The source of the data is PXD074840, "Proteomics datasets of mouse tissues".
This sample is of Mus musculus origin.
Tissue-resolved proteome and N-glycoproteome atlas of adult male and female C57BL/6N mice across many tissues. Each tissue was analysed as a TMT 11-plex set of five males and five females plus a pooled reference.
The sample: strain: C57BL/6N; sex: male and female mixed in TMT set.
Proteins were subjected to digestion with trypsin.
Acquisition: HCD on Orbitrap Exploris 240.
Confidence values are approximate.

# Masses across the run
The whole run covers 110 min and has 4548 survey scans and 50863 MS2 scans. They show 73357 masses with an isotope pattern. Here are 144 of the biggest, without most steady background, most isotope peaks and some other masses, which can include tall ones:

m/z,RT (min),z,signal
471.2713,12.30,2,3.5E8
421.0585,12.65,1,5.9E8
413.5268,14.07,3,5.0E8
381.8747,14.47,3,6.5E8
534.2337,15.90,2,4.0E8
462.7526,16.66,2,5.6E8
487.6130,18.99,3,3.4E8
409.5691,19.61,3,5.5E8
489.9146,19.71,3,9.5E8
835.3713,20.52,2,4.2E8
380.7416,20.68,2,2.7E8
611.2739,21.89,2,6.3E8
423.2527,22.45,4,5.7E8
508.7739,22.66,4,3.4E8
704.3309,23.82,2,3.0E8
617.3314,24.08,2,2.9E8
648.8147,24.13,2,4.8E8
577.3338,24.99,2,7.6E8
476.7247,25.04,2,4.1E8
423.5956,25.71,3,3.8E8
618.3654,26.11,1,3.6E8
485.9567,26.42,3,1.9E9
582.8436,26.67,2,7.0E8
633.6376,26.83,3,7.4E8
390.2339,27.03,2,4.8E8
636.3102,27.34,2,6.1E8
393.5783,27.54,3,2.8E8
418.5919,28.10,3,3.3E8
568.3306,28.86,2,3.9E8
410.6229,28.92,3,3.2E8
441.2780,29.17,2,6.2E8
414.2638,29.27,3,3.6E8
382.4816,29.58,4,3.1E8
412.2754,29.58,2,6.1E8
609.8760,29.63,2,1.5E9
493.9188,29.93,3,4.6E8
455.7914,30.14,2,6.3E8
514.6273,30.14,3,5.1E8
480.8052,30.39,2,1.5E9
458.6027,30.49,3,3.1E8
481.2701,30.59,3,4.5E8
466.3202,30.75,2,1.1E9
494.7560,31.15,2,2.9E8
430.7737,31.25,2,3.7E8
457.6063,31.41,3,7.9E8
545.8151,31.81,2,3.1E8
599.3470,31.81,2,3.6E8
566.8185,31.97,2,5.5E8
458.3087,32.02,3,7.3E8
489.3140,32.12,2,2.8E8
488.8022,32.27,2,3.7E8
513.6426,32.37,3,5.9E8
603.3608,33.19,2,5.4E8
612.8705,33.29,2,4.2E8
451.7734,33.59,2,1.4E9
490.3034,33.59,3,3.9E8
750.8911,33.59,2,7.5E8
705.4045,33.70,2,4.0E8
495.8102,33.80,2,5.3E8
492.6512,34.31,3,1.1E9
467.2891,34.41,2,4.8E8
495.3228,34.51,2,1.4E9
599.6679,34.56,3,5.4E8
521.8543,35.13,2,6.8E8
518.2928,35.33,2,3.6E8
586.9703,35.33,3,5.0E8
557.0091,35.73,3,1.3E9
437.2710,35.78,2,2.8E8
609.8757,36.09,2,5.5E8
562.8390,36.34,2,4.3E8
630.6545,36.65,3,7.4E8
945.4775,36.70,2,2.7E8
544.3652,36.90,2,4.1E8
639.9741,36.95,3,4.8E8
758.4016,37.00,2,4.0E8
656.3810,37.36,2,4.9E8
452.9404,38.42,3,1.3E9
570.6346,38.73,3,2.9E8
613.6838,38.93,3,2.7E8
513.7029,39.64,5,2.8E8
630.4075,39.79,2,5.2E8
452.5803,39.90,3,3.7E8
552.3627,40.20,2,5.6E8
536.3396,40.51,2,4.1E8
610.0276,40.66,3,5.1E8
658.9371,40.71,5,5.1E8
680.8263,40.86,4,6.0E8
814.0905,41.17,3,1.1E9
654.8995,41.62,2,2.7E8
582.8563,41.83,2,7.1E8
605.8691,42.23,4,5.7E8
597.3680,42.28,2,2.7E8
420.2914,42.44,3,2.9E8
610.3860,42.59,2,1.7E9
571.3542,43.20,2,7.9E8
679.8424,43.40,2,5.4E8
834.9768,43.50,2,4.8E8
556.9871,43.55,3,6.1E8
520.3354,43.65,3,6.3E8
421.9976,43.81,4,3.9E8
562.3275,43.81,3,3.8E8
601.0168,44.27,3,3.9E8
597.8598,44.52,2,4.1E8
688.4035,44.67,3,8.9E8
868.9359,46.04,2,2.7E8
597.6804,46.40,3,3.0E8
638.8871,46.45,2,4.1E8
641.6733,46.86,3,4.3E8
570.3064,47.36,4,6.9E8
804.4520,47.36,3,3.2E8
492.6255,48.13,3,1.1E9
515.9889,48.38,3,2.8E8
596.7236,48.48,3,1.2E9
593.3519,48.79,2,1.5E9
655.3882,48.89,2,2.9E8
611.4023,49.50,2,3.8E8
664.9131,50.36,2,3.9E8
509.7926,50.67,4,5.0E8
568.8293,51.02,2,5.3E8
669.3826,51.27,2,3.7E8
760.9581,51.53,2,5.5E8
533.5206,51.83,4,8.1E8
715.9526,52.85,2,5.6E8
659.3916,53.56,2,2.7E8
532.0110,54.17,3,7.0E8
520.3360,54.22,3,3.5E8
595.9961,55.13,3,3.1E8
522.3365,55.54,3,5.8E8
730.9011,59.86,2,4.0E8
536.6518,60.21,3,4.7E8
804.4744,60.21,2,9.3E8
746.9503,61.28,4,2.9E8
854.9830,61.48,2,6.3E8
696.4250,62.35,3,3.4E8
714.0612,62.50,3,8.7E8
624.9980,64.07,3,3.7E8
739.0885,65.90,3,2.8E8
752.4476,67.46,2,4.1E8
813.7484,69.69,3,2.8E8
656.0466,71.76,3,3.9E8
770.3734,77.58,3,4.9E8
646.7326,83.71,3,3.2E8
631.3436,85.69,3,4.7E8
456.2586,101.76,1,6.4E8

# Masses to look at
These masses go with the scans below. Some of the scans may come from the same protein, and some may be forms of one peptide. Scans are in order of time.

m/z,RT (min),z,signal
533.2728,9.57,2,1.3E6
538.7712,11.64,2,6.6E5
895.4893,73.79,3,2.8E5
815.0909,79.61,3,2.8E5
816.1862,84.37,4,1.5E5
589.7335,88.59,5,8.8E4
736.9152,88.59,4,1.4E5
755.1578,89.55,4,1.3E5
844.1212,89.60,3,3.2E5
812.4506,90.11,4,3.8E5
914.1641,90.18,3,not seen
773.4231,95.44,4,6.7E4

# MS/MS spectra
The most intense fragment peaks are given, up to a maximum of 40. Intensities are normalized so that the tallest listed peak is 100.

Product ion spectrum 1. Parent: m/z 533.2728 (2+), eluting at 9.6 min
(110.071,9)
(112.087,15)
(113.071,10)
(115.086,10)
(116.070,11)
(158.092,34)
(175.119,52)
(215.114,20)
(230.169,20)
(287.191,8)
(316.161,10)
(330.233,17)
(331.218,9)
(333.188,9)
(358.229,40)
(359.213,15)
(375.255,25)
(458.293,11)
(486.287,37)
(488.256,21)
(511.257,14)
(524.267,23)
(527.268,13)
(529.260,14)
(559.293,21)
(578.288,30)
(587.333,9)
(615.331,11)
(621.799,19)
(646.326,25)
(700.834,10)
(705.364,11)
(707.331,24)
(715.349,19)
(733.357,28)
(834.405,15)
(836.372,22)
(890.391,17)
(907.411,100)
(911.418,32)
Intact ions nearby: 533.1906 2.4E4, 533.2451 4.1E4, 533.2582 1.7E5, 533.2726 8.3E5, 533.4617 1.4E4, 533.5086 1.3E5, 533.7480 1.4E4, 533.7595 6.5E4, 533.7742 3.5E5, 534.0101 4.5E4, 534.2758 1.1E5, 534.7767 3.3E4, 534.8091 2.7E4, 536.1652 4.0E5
Proposed peptide: [TMT6plex]-EEGSSTAR 40%; alternatively [TMT6plex]-EEGSTSAR 5%
The order of two neighbouring residues is in doubt.
Interpreted peaks (top candidate): 175.119 [y1] | 158.092 [y1-NH3] | 578.288 [y6] | 707.331 [y7] | 524.267 [parent-H2O++] | 488.256 [b2] | 230.169 [whole tag] | 112.087 [immonium R-NH3] | 359.213 [b1] | 527.268 [b3-H2O] | 331.218 [a1]

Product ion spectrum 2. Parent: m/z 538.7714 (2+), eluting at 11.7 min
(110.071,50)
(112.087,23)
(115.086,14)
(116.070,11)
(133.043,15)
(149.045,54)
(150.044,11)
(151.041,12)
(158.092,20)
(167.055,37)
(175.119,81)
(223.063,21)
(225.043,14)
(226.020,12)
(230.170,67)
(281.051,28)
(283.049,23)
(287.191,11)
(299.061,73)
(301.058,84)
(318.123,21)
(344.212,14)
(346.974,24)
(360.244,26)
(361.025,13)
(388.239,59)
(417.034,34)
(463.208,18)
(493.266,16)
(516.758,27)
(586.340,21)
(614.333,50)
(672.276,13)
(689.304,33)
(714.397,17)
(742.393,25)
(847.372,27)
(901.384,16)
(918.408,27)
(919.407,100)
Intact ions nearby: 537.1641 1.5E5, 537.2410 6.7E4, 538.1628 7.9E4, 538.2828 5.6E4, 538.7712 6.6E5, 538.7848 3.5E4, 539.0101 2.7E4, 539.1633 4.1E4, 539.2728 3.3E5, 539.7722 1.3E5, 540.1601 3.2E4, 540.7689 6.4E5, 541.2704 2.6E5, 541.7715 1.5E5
Proposed peptide: [TMT6plex]-GTPEQC[Carbamidomethyl]R 98%
Interpreted peaks: 175.119 [y1] | 230.170 [whole tag] | 388.239 [b2] | 614.333 [b4] | 689.304 [y5] | 360.244 [a2] | 742.393 [b5] | 112.087 [immonium R-NH3] | 318.123 [y2-NH3] | 586.340 [a4] | 158.092 [y1-NH3] | 463.208 [y3] | 714.397 [a5] | 133.043 [immonium C(cam)] | 672.276 [y5-NH3] | 287.191 [b1]

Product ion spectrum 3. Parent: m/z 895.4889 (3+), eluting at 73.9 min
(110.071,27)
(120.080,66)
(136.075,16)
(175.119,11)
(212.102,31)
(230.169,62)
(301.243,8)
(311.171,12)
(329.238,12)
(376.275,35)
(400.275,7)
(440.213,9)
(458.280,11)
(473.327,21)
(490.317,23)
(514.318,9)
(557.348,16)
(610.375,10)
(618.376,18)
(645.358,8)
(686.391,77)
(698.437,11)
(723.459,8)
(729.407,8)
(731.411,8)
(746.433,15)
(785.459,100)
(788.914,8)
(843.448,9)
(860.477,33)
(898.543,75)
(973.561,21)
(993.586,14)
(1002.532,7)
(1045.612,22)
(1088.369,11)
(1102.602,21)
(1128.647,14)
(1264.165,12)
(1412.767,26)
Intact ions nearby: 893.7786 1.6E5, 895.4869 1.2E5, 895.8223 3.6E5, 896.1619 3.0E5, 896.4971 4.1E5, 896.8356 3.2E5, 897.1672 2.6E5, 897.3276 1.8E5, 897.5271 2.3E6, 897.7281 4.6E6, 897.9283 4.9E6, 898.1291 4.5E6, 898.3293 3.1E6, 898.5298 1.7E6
Proposed peptide: [TMT6plex]-VANMMAEGGK[TMT6plex]EWAQIFSK[TMT6plex] 90%
Interpreted peaks: 120.080 [immonium F] | 230.169 [whole tag] | 376.275 [y1] | 329.238 [b1] | 610.375 [y3] | 514.318 [b3] | 723.459 [y4] | 301.243 [a1] | 645.358 [b4] | 788.914 [b11++] | 400.275 [b2]
Probably mixed in: [TMT6plex]-DIVEVLFTQPNVELNQQNK[TMT6plex] [z=3] - 458.280 [b2] | 490.317 [y2] | 557.348 [b3] | 618.376 [y3] | 686.391 [b4] | 746.433 [y4] | 785.459 [b5] | 860.477 [y5] | 898.543 [b6] | 973.561 [y6] | 1045.612 [b7] | 1102.602 [y7] | 1412.767 [y10]

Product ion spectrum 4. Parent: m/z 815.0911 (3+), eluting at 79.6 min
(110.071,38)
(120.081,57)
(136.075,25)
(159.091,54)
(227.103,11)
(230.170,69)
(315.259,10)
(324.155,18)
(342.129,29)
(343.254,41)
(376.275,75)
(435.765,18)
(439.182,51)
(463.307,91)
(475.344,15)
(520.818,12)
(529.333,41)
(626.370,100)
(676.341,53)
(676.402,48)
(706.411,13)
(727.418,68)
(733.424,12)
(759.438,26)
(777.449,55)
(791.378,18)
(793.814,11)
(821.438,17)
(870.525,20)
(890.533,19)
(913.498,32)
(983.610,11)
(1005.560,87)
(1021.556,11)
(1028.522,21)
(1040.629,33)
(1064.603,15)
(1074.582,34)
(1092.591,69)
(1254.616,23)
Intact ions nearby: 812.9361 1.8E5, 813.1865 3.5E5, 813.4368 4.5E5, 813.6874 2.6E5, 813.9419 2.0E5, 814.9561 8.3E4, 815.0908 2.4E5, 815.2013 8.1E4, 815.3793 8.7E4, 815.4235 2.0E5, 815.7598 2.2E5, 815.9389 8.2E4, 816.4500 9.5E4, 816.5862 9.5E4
Proposed peptide: [TMT6plex]-LWFTLDSPPEDWTYSK[TMT6plex] 99%
Interpreted peaks: 626.370 [y3] | 463.307 [y2] | 1005.560 [b6] | 376.275 [y1] | 1092.591 [b7] | 230.170 [whole tag] | 727.418 [y4] | 120.081 [immonium F] | 777.449 [b4] | 159.091 [immonium W] | 676.341 [y9++] | 439.182 [int PPED] | 676.402 [b3] | 343.254 [b1] | 529.333 [b2] | 1074.582 [b7-H2O] | 913.498 [y5] | 342.129 [int PED] | 759.438 [b4-H2O] | 136.075 [immonium Y] | 1254.616 [y8] | 1028.522 [y6] | 890.533 [b5] | 324.155 [int PPE] | 1064.603 [a7] | 227.103 [int PE] | 315.259 [a1]
Probably mixed in: [TMT6plex]-IGIASQALGIAQASLDC[Carbamidomethyl]AVK[TMT6plex] [z=3] - 475.344 [y2] | 706.411 [y4] | 821.438 [y5] | 870.525 [b7] | 983.610 [b8] | 1021.556 [y7] | 1040.629 [b9]

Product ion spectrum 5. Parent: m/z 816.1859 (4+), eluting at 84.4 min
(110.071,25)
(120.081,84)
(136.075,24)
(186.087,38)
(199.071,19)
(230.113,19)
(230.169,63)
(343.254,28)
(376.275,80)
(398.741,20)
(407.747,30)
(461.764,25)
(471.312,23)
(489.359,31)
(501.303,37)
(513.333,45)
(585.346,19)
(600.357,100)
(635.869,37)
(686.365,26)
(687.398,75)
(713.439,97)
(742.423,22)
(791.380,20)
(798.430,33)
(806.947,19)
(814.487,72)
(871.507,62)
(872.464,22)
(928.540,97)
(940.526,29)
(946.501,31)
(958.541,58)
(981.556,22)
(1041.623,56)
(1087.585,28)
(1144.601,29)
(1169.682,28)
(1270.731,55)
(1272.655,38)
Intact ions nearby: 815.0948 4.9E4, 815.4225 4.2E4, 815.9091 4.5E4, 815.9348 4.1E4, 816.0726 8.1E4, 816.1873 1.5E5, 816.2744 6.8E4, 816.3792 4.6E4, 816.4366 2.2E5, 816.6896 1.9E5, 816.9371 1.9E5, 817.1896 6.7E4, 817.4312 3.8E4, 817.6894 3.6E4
Proposed peptide: [TMT6plex]-LQELTGSEGQVFMENVTQLLQSSHK[TMT6plex] 99%
Interpreted peaks: 600.357 [b3] | 713.439 [b4] | 928.540 [y6] | 120.081 [immonium F] | 376.275 [y1] | 687.398 [y4] | 814.487 [b5] | 230.169 [whole tag] | 871.507 [b6] | 958.541 [b7] | 1041.623 [y7] | 1270.731 [y9] | 513.333 [y2] | 1272.655 [b10] | 186.087 [int GQ] | 635.869 [y9++] | 798.430 [y5-NH3] | 940.526 [b7-H2O] | 1144.601 [b9] | 1087.585 [b8] | 1169.682 [y8] | 343.254 [b1] | 110.071 [immonium H] | 471.312 [b2] | 742.423 [y11++] | 872.464 [y13++] | 585.346 [y8++] | 806.947 [y12++] | 230.113 [int TQ]

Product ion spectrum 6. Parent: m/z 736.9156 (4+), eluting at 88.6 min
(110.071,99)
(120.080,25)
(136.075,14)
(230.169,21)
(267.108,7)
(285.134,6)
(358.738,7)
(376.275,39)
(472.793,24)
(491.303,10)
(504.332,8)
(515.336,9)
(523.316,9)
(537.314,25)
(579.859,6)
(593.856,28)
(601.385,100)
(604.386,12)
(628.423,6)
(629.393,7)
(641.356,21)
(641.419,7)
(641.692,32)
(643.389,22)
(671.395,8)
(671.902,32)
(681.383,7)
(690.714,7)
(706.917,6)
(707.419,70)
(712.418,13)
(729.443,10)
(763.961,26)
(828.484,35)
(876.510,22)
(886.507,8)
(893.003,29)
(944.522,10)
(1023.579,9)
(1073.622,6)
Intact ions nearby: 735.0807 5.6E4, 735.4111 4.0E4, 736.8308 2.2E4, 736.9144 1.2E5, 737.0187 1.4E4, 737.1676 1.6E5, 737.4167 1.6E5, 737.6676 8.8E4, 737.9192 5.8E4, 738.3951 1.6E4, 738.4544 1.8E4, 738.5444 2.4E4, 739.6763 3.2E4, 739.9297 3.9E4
Proposed peptide: [TMT6plex]-K[TMT6plex]ELDELVGAIEEHFFQPQK[TMT6plex] 99%
Interpreted peaks: 601.385 [y3] | 110.071 [immonium H] | 707.419 [b9++] | 376.275 [y1] | 828.484 [b11++] | 671.902 [b8++] | 641.692 [b13+++ 13C] | 893.003 [b12++] | 593.856 [b6++] | 763.961 [b10++] | 537.314 [b5++] | 120.080 [immonium F] | 472.793 [b4++] | 643.389 [b7++] | 876.510 [y5] | 641.356 [b13+++] | 230.169 [whole tag] | 712.418 [y4-NH3] | 729.443 [y4] | 1023.579 [y6] | 504.332 [y2] | 267.108 [int EH] | 358.738 [b2++] | 285.134 [int HF] | 1073.622 [b5]

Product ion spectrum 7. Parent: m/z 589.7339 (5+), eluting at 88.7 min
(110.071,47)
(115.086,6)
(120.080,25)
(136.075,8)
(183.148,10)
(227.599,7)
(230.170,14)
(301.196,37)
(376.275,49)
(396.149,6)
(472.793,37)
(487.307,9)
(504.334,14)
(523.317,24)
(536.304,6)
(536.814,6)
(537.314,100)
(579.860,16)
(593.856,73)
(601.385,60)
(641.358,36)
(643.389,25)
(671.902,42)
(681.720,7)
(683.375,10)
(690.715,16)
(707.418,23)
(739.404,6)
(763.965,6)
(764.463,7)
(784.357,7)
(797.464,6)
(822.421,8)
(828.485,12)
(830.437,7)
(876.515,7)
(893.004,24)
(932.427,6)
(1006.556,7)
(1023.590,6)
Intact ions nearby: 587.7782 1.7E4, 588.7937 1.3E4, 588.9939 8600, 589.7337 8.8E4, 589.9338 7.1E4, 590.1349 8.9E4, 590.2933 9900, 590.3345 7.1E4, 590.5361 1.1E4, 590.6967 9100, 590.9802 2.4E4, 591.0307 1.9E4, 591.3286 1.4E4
The same neutral mass as scan 6, in a different charge state and at about the same time. Recurring here: that scan's b10++, b11++, b12++, b13+++, y1, y2, y3 and y5.
Proposed peptide: [TMT6plex]-K[TMT6plex]ELDELVGAIEEHFFQPQK[TMT6plex] 99%
Interpreted peaks: 537.314 [b5++] | 593.856 [b6++] | 601.385 [y3] | 376.275 [y1] | 110.071 [immonium H] | 671.902 [b8++] | 301.196 [y3++] | 472.793 [b4++] | 641.358 [b13+++] | 643.389 [b7++] | 120.080 [immonium F] | 893.004 [b12++] | 707.418 [b9++] | 230.170 [whole tag] | 504.334 [y2] | 828.485 [b11++] | 487.307 [y2-NH3] | 1006.556 [y6-NH3] | 764.463 [b10++ 13C] | 830.437 [y12++] | 876.515 [y5] | 739.404 [b15+++] | 396.149 [int EEH] | 763.965 [b10++]

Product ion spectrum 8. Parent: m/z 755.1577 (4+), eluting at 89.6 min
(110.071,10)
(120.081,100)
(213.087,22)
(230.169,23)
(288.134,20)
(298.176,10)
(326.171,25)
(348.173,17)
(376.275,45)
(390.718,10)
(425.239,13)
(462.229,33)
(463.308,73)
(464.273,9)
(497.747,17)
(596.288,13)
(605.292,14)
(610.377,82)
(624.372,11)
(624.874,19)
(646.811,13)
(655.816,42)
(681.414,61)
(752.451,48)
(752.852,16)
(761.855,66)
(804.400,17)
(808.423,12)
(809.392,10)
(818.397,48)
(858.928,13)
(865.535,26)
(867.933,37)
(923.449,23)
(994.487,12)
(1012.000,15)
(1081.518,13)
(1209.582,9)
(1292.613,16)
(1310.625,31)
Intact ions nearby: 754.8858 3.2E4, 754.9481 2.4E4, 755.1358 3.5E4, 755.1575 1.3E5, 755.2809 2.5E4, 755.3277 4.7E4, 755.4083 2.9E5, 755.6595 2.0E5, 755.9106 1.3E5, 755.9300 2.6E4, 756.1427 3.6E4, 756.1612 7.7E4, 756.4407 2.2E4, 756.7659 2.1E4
Proposed peptide: RGIHC[Carbamidomethyl]AIDASQTPDIVFASILAAFSK[TMT6plex] 99%
Interpreted peaks: 120.081 [immonium F] | 610.377 [y3] | 463.308 [y2] | 761.855 [b14++] | 681.414 [y4] | 818.397 [b15++] | 752.451 [y5] | 376.275 [y1] | 655.816 [b12++] | 867.933 [b16++] | 462.229 [b8++] | 1310.625 [b12] | 865.535 [y6] | 326.171 [int PDI] | 230.169 [whole tag] | 923.449 [b8] | 213.087 [int PD] | 348.173 [b6++] | 497.747 [b9++] | 1292.613 [b12-H2O] | 752.852 [b14-H2O++] | 605.292 [b11++] | 596.288 [b11-H2O++] | 646.811 [b12-H2O++] | 425.239 [int PDIV] | 1081.518 [b10] | 858.928 [b16-H2O++] | 808.423 [b7] | 994.487 [b9] | 110.071 [immonium H] | 809.392 [b15-H2O++] | 464.273 [b4] | 1209.582 [b11]

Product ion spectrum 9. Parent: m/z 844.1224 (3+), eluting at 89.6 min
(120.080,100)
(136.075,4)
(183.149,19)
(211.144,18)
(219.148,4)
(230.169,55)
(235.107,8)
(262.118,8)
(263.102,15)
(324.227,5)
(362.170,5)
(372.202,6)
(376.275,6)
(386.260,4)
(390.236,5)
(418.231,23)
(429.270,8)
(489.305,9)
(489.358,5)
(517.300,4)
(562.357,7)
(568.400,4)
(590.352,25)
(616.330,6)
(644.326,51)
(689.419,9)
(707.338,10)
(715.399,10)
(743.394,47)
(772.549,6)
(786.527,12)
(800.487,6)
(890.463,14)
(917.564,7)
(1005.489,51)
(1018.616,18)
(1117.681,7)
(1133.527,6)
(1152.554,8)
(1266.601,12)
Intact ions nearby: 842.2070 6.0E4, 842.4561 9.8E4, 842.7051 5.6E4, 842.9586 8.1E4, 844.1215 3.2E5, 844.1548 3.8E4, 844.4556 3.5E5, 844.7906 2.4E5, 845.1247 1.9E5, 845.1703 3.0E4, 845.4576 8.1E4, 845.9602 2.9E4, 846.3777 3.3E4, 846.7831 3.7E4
Proposed peptide: [TMT6plex]-GMPEVFDFNFVTMK[TMT6plex]PILS 99%
Interpreted peaks: 120.080 [immonium F] | 230.169 [whole tag] | 1005.489 [b7] | 644.326 [b4] | 743.394 [b5] | 590.352 [int TMK[TMT6plex]] | 418.231 [b2] | 183.149 [int PI-CO] | 211.144 [int PI] | 1018.616 [y7] | 263.102 [int FD] | 890.463 [b6] | 786.527 [y5] | 1266.601 [b9] | 715.399 [a5] | 689.419 [int VTMK[TMT6plex]] | 489.305 [int MK[TMT6plex]] | 235.107 [int FD-CO] | 262.118 [int FN] | 429.270 [y4] | 1152.554 [b8] | 917.564 [y6] | 1117.681 [y8] | 616.330 [a4] | 324.227 [int PIL] | 390.236 [a2] | 362.170 [int VFD] | 568.400 [int K[TMT6plex]PI]

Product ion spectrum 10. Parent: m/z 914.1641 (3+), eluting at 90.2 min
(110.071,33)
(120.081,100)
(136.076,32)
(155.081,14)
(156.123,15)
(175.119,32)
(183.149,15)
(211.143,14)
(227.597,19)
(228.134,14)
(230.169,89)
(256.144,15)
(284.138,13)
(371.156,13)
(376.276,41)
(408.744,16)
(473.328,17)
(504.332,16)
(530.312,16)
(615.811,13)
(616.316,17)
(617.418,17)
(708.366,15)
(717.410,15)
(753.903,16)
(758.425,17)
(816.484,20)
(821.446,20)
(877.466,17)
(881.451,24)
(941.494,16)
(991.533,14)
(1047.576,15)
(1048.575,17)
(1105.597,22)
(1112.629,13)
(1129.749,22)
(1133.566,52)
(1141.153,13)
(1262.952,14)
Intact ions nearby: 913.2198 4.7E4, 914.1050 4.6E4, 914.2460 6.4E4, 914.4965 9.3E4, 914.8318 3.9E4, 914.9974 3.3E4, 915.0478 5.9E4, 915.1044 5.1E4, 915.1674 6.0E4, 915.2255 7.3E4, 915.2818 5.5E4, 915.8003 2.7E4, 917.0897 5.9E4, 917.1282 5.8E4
Proposed peptide: [TMT6plex]-LPYNVSDDPWLVAYNFLQK[TMT6plex] 90%
Interpreted peaks: 120.081 [immonium F] | 230.169 [whole tag] | 1133.566 [b8] | 376.276 [y1] | 136.076 [immonium Y] | 816.484 [b5] | 617.418 [y3] | 504.332 [y2] | 717.410 [b4] | 1112.629 [y7]

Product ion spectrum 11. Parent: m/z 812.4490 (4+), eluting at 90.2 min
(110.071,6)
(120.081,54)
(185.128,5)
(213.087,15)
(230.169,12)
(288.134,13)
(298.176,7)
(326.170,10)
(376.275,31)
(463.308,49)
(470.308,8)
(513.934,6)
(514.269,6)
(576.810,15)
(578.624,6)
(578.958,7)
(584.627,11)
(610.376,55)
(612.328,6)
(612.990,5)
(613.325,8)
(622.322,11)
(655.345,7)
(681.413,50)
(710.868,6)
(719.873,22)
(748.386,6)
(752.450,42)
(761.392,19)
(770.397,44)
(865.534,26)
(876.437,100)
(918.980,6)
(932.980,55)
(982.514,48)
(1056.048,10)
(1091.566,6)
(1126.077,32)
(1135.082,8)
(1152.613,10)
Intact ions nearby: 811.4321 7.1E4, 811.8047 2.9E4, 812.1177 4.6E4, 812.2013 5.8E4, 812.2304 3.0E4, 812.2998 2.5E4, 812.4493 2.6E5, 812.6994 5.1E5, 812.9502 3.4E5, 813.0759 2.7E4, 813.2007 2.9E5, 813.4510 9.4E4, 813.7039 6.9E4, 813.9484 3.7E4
Compared with scan 8, this peptide measures about 229.17 Da heavier. Shared peaks include that scan's y1, y2, y3, y4, y5 and y6. Shifted by that mass, divided by the ion's charge: scan 8's b8 to 1152.613, b8++ to 576.810, b9++ to 612.328, b11++ to 719.873, b12++ to 770.397.
Proposed peptide: [TMT6plex]-RGIHC[Carbamidomethyl]AIDASQTPDIVFASILAAFSK[TMT6plex] 99%
Interpreted peaks: 876.437 [b14++] | 932.980 [b15++] | 610.376 [y3] | 120.081 [immonium F] | 681.413 [y4] | 463.308 [y2] | 982.514 [b16++] | 770.397 [b12++] | 752.450 [y5] | 1126.077 [b19-H2O++] | 376.275 [y1] | 865.534 [y6] | 719.873 [b11++] | 761.392 [b12-H2O++] | 576.810 [b8++] | 213.087 [int PD] | 230.169 [whole tag] | 584.627 [b14+++] | 622.322 [b15+++] | 1152.613 [b8] | 326.170 [int PDI] | 1056.048 [b17++] | 1135.082 [b19++] | 655.345 [b16+++] | 514.269 [b12+++ 13C] | 110.071 [immonium H] | 1091.566 [b18++] | 513.934 [b12+++] | 612.328 [b9++] | 710.868 [b11-H2O++] | 185.128 [int AI]

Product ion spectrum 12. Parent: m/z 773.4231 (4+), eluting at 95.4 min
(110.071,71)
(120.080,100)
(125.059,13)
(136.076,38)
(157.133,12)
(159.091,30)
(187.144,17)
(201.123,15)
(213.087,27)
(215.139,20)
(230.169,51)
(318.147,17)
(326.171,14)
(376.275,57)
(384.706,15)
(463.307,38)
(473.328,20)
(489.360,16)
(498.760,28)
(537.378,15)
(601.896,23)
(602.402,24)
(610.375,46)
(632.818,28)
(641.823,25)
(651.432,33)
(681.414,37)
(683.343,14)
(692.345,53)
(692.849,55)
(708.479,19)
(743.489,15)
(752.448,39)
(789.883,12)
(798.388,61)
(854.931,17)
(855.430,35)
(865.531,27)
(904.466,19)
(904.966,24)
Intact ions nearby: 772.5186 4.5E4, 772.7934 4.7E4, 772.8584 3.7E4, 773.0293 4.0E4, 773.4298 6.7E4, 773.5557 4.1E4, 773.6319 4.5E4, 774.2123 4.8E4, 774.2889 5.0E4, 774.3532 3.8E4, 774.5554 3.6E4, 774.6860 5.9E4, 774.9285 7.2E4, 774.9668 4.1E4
Relative to scan 8, this peptide measures about 73.06 Da heavier. Shared peaks include scan 8's y1, y2, y3, y4, y5 and y6. Moved by the same mass, divided by the ion's charge: that scan's b6++ to 384.706 (b5++ here), b8++ to 498.760 (b7++ here), b11++ to 641.823 (b10++ here), b12++ to 692.345 (b11++ here), b14++ to 798.388 (b13++ here).
Proposed peptide: [TMT6plex]-GIHC[Carbamidomethyl]AIDASQTPDIVFASILAAFSK[TMT6plex] 99%
Interpreted peaks: 120.080 [immonium F] | 110.071 [immonium H] | 798.388 [b13++] | 376.275 [y1] | 692.849 [b11++ 13C] | 692.345 [b11++] | 230.169 [whole tag] | 610.375 [y3] | 752.448 [y5] | 463.307 [y2] | 681.414 [y4] | 498.760 [b7++] | 632.818 [b10-H2O++] | 865.531 [y6] | 213.087 [int PD] | 641.823 [b10++] | 904.966 [b15++ 13C] | 904.466 [b15++] | 854.931 [b14++] | 384.706 [b5++] | 201.123 [int SI] | 326.171 [int PDI] | 683.343 [b11-H2O++] | 789.883 [b13-NH3++]

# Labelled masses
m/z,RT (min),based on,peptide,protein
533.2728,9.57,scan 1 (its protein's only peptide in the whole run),[TMT6plex]-EEGSSTAR (only a guess),"Dcst2, if the peptide is right (rests on one peptide)"
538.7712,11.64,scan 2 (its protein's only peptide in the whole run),[TMT6plex]-GTPEQC[Carbamidomethyl]R,Serpinb6e (rests on one peptide)
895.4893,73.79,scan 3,[TMT6plex]-VANMMAEGGK[TMT6plex]EWAQIFSK[TMT6plex],Plbd1
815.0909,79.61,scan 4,[TMT6plex]-LWFTLDSPPEDWTYSK[TMT6plex],Cyb5r1
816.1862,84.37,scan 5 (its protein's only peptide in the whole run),[TMT6plex]-LQELTGSEGQVFMENVTQLLQSSHK[TMT6plex],Ciapin1 (rests on one peptide)
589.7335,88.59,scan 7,[TMT6plex]-K[TMT6plex]ELDELVGAIEEHFFQPQK[TMT6plex],Pgm2
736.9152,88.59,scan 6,[TMT6plex]-K[TMT6plex]ELDELVGAIEEHFFQPQK[TMT6plex],Pgm2
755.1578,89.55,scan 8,RGIHC[Carbamidomethyl]AIDASQTPDIVFASILAAFSK[TMT6plex],Ak2
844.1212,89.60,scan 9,[TMT6plex]-GMPEVFDFNFVTMK[TMT6plex]PILS,Plbd1
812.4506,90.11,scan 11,[TMT6plex]-RGIHC[Carbamidomethyl]AIDASQTPDIVFASILAAFSK[TMT6plex],Ak2
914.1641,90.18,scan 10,[TMT6plex]-LPYNVSDDPWLVAYNFLQK[TMT6plex],Plaa
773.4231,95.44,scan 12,[TMT6plex]-GIHC[Carbamidomethyl]AIDASQTPDIVFASILAAFSK[TMT6plex],Ak2

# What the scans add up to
- Scans 3 and 9: 2 peptides of Phospholipase B-like 1 (Plbd1, Q8VCI0). These scans cover residues 329-346 and 533-550 of its 550 residues.
- Scans 8, 11 and 12: 2 peptides of Adenylate kinase 2, mitochondrial (Ak2, Q9WTP6). These scans cover residues 204-229 of its 239 residues.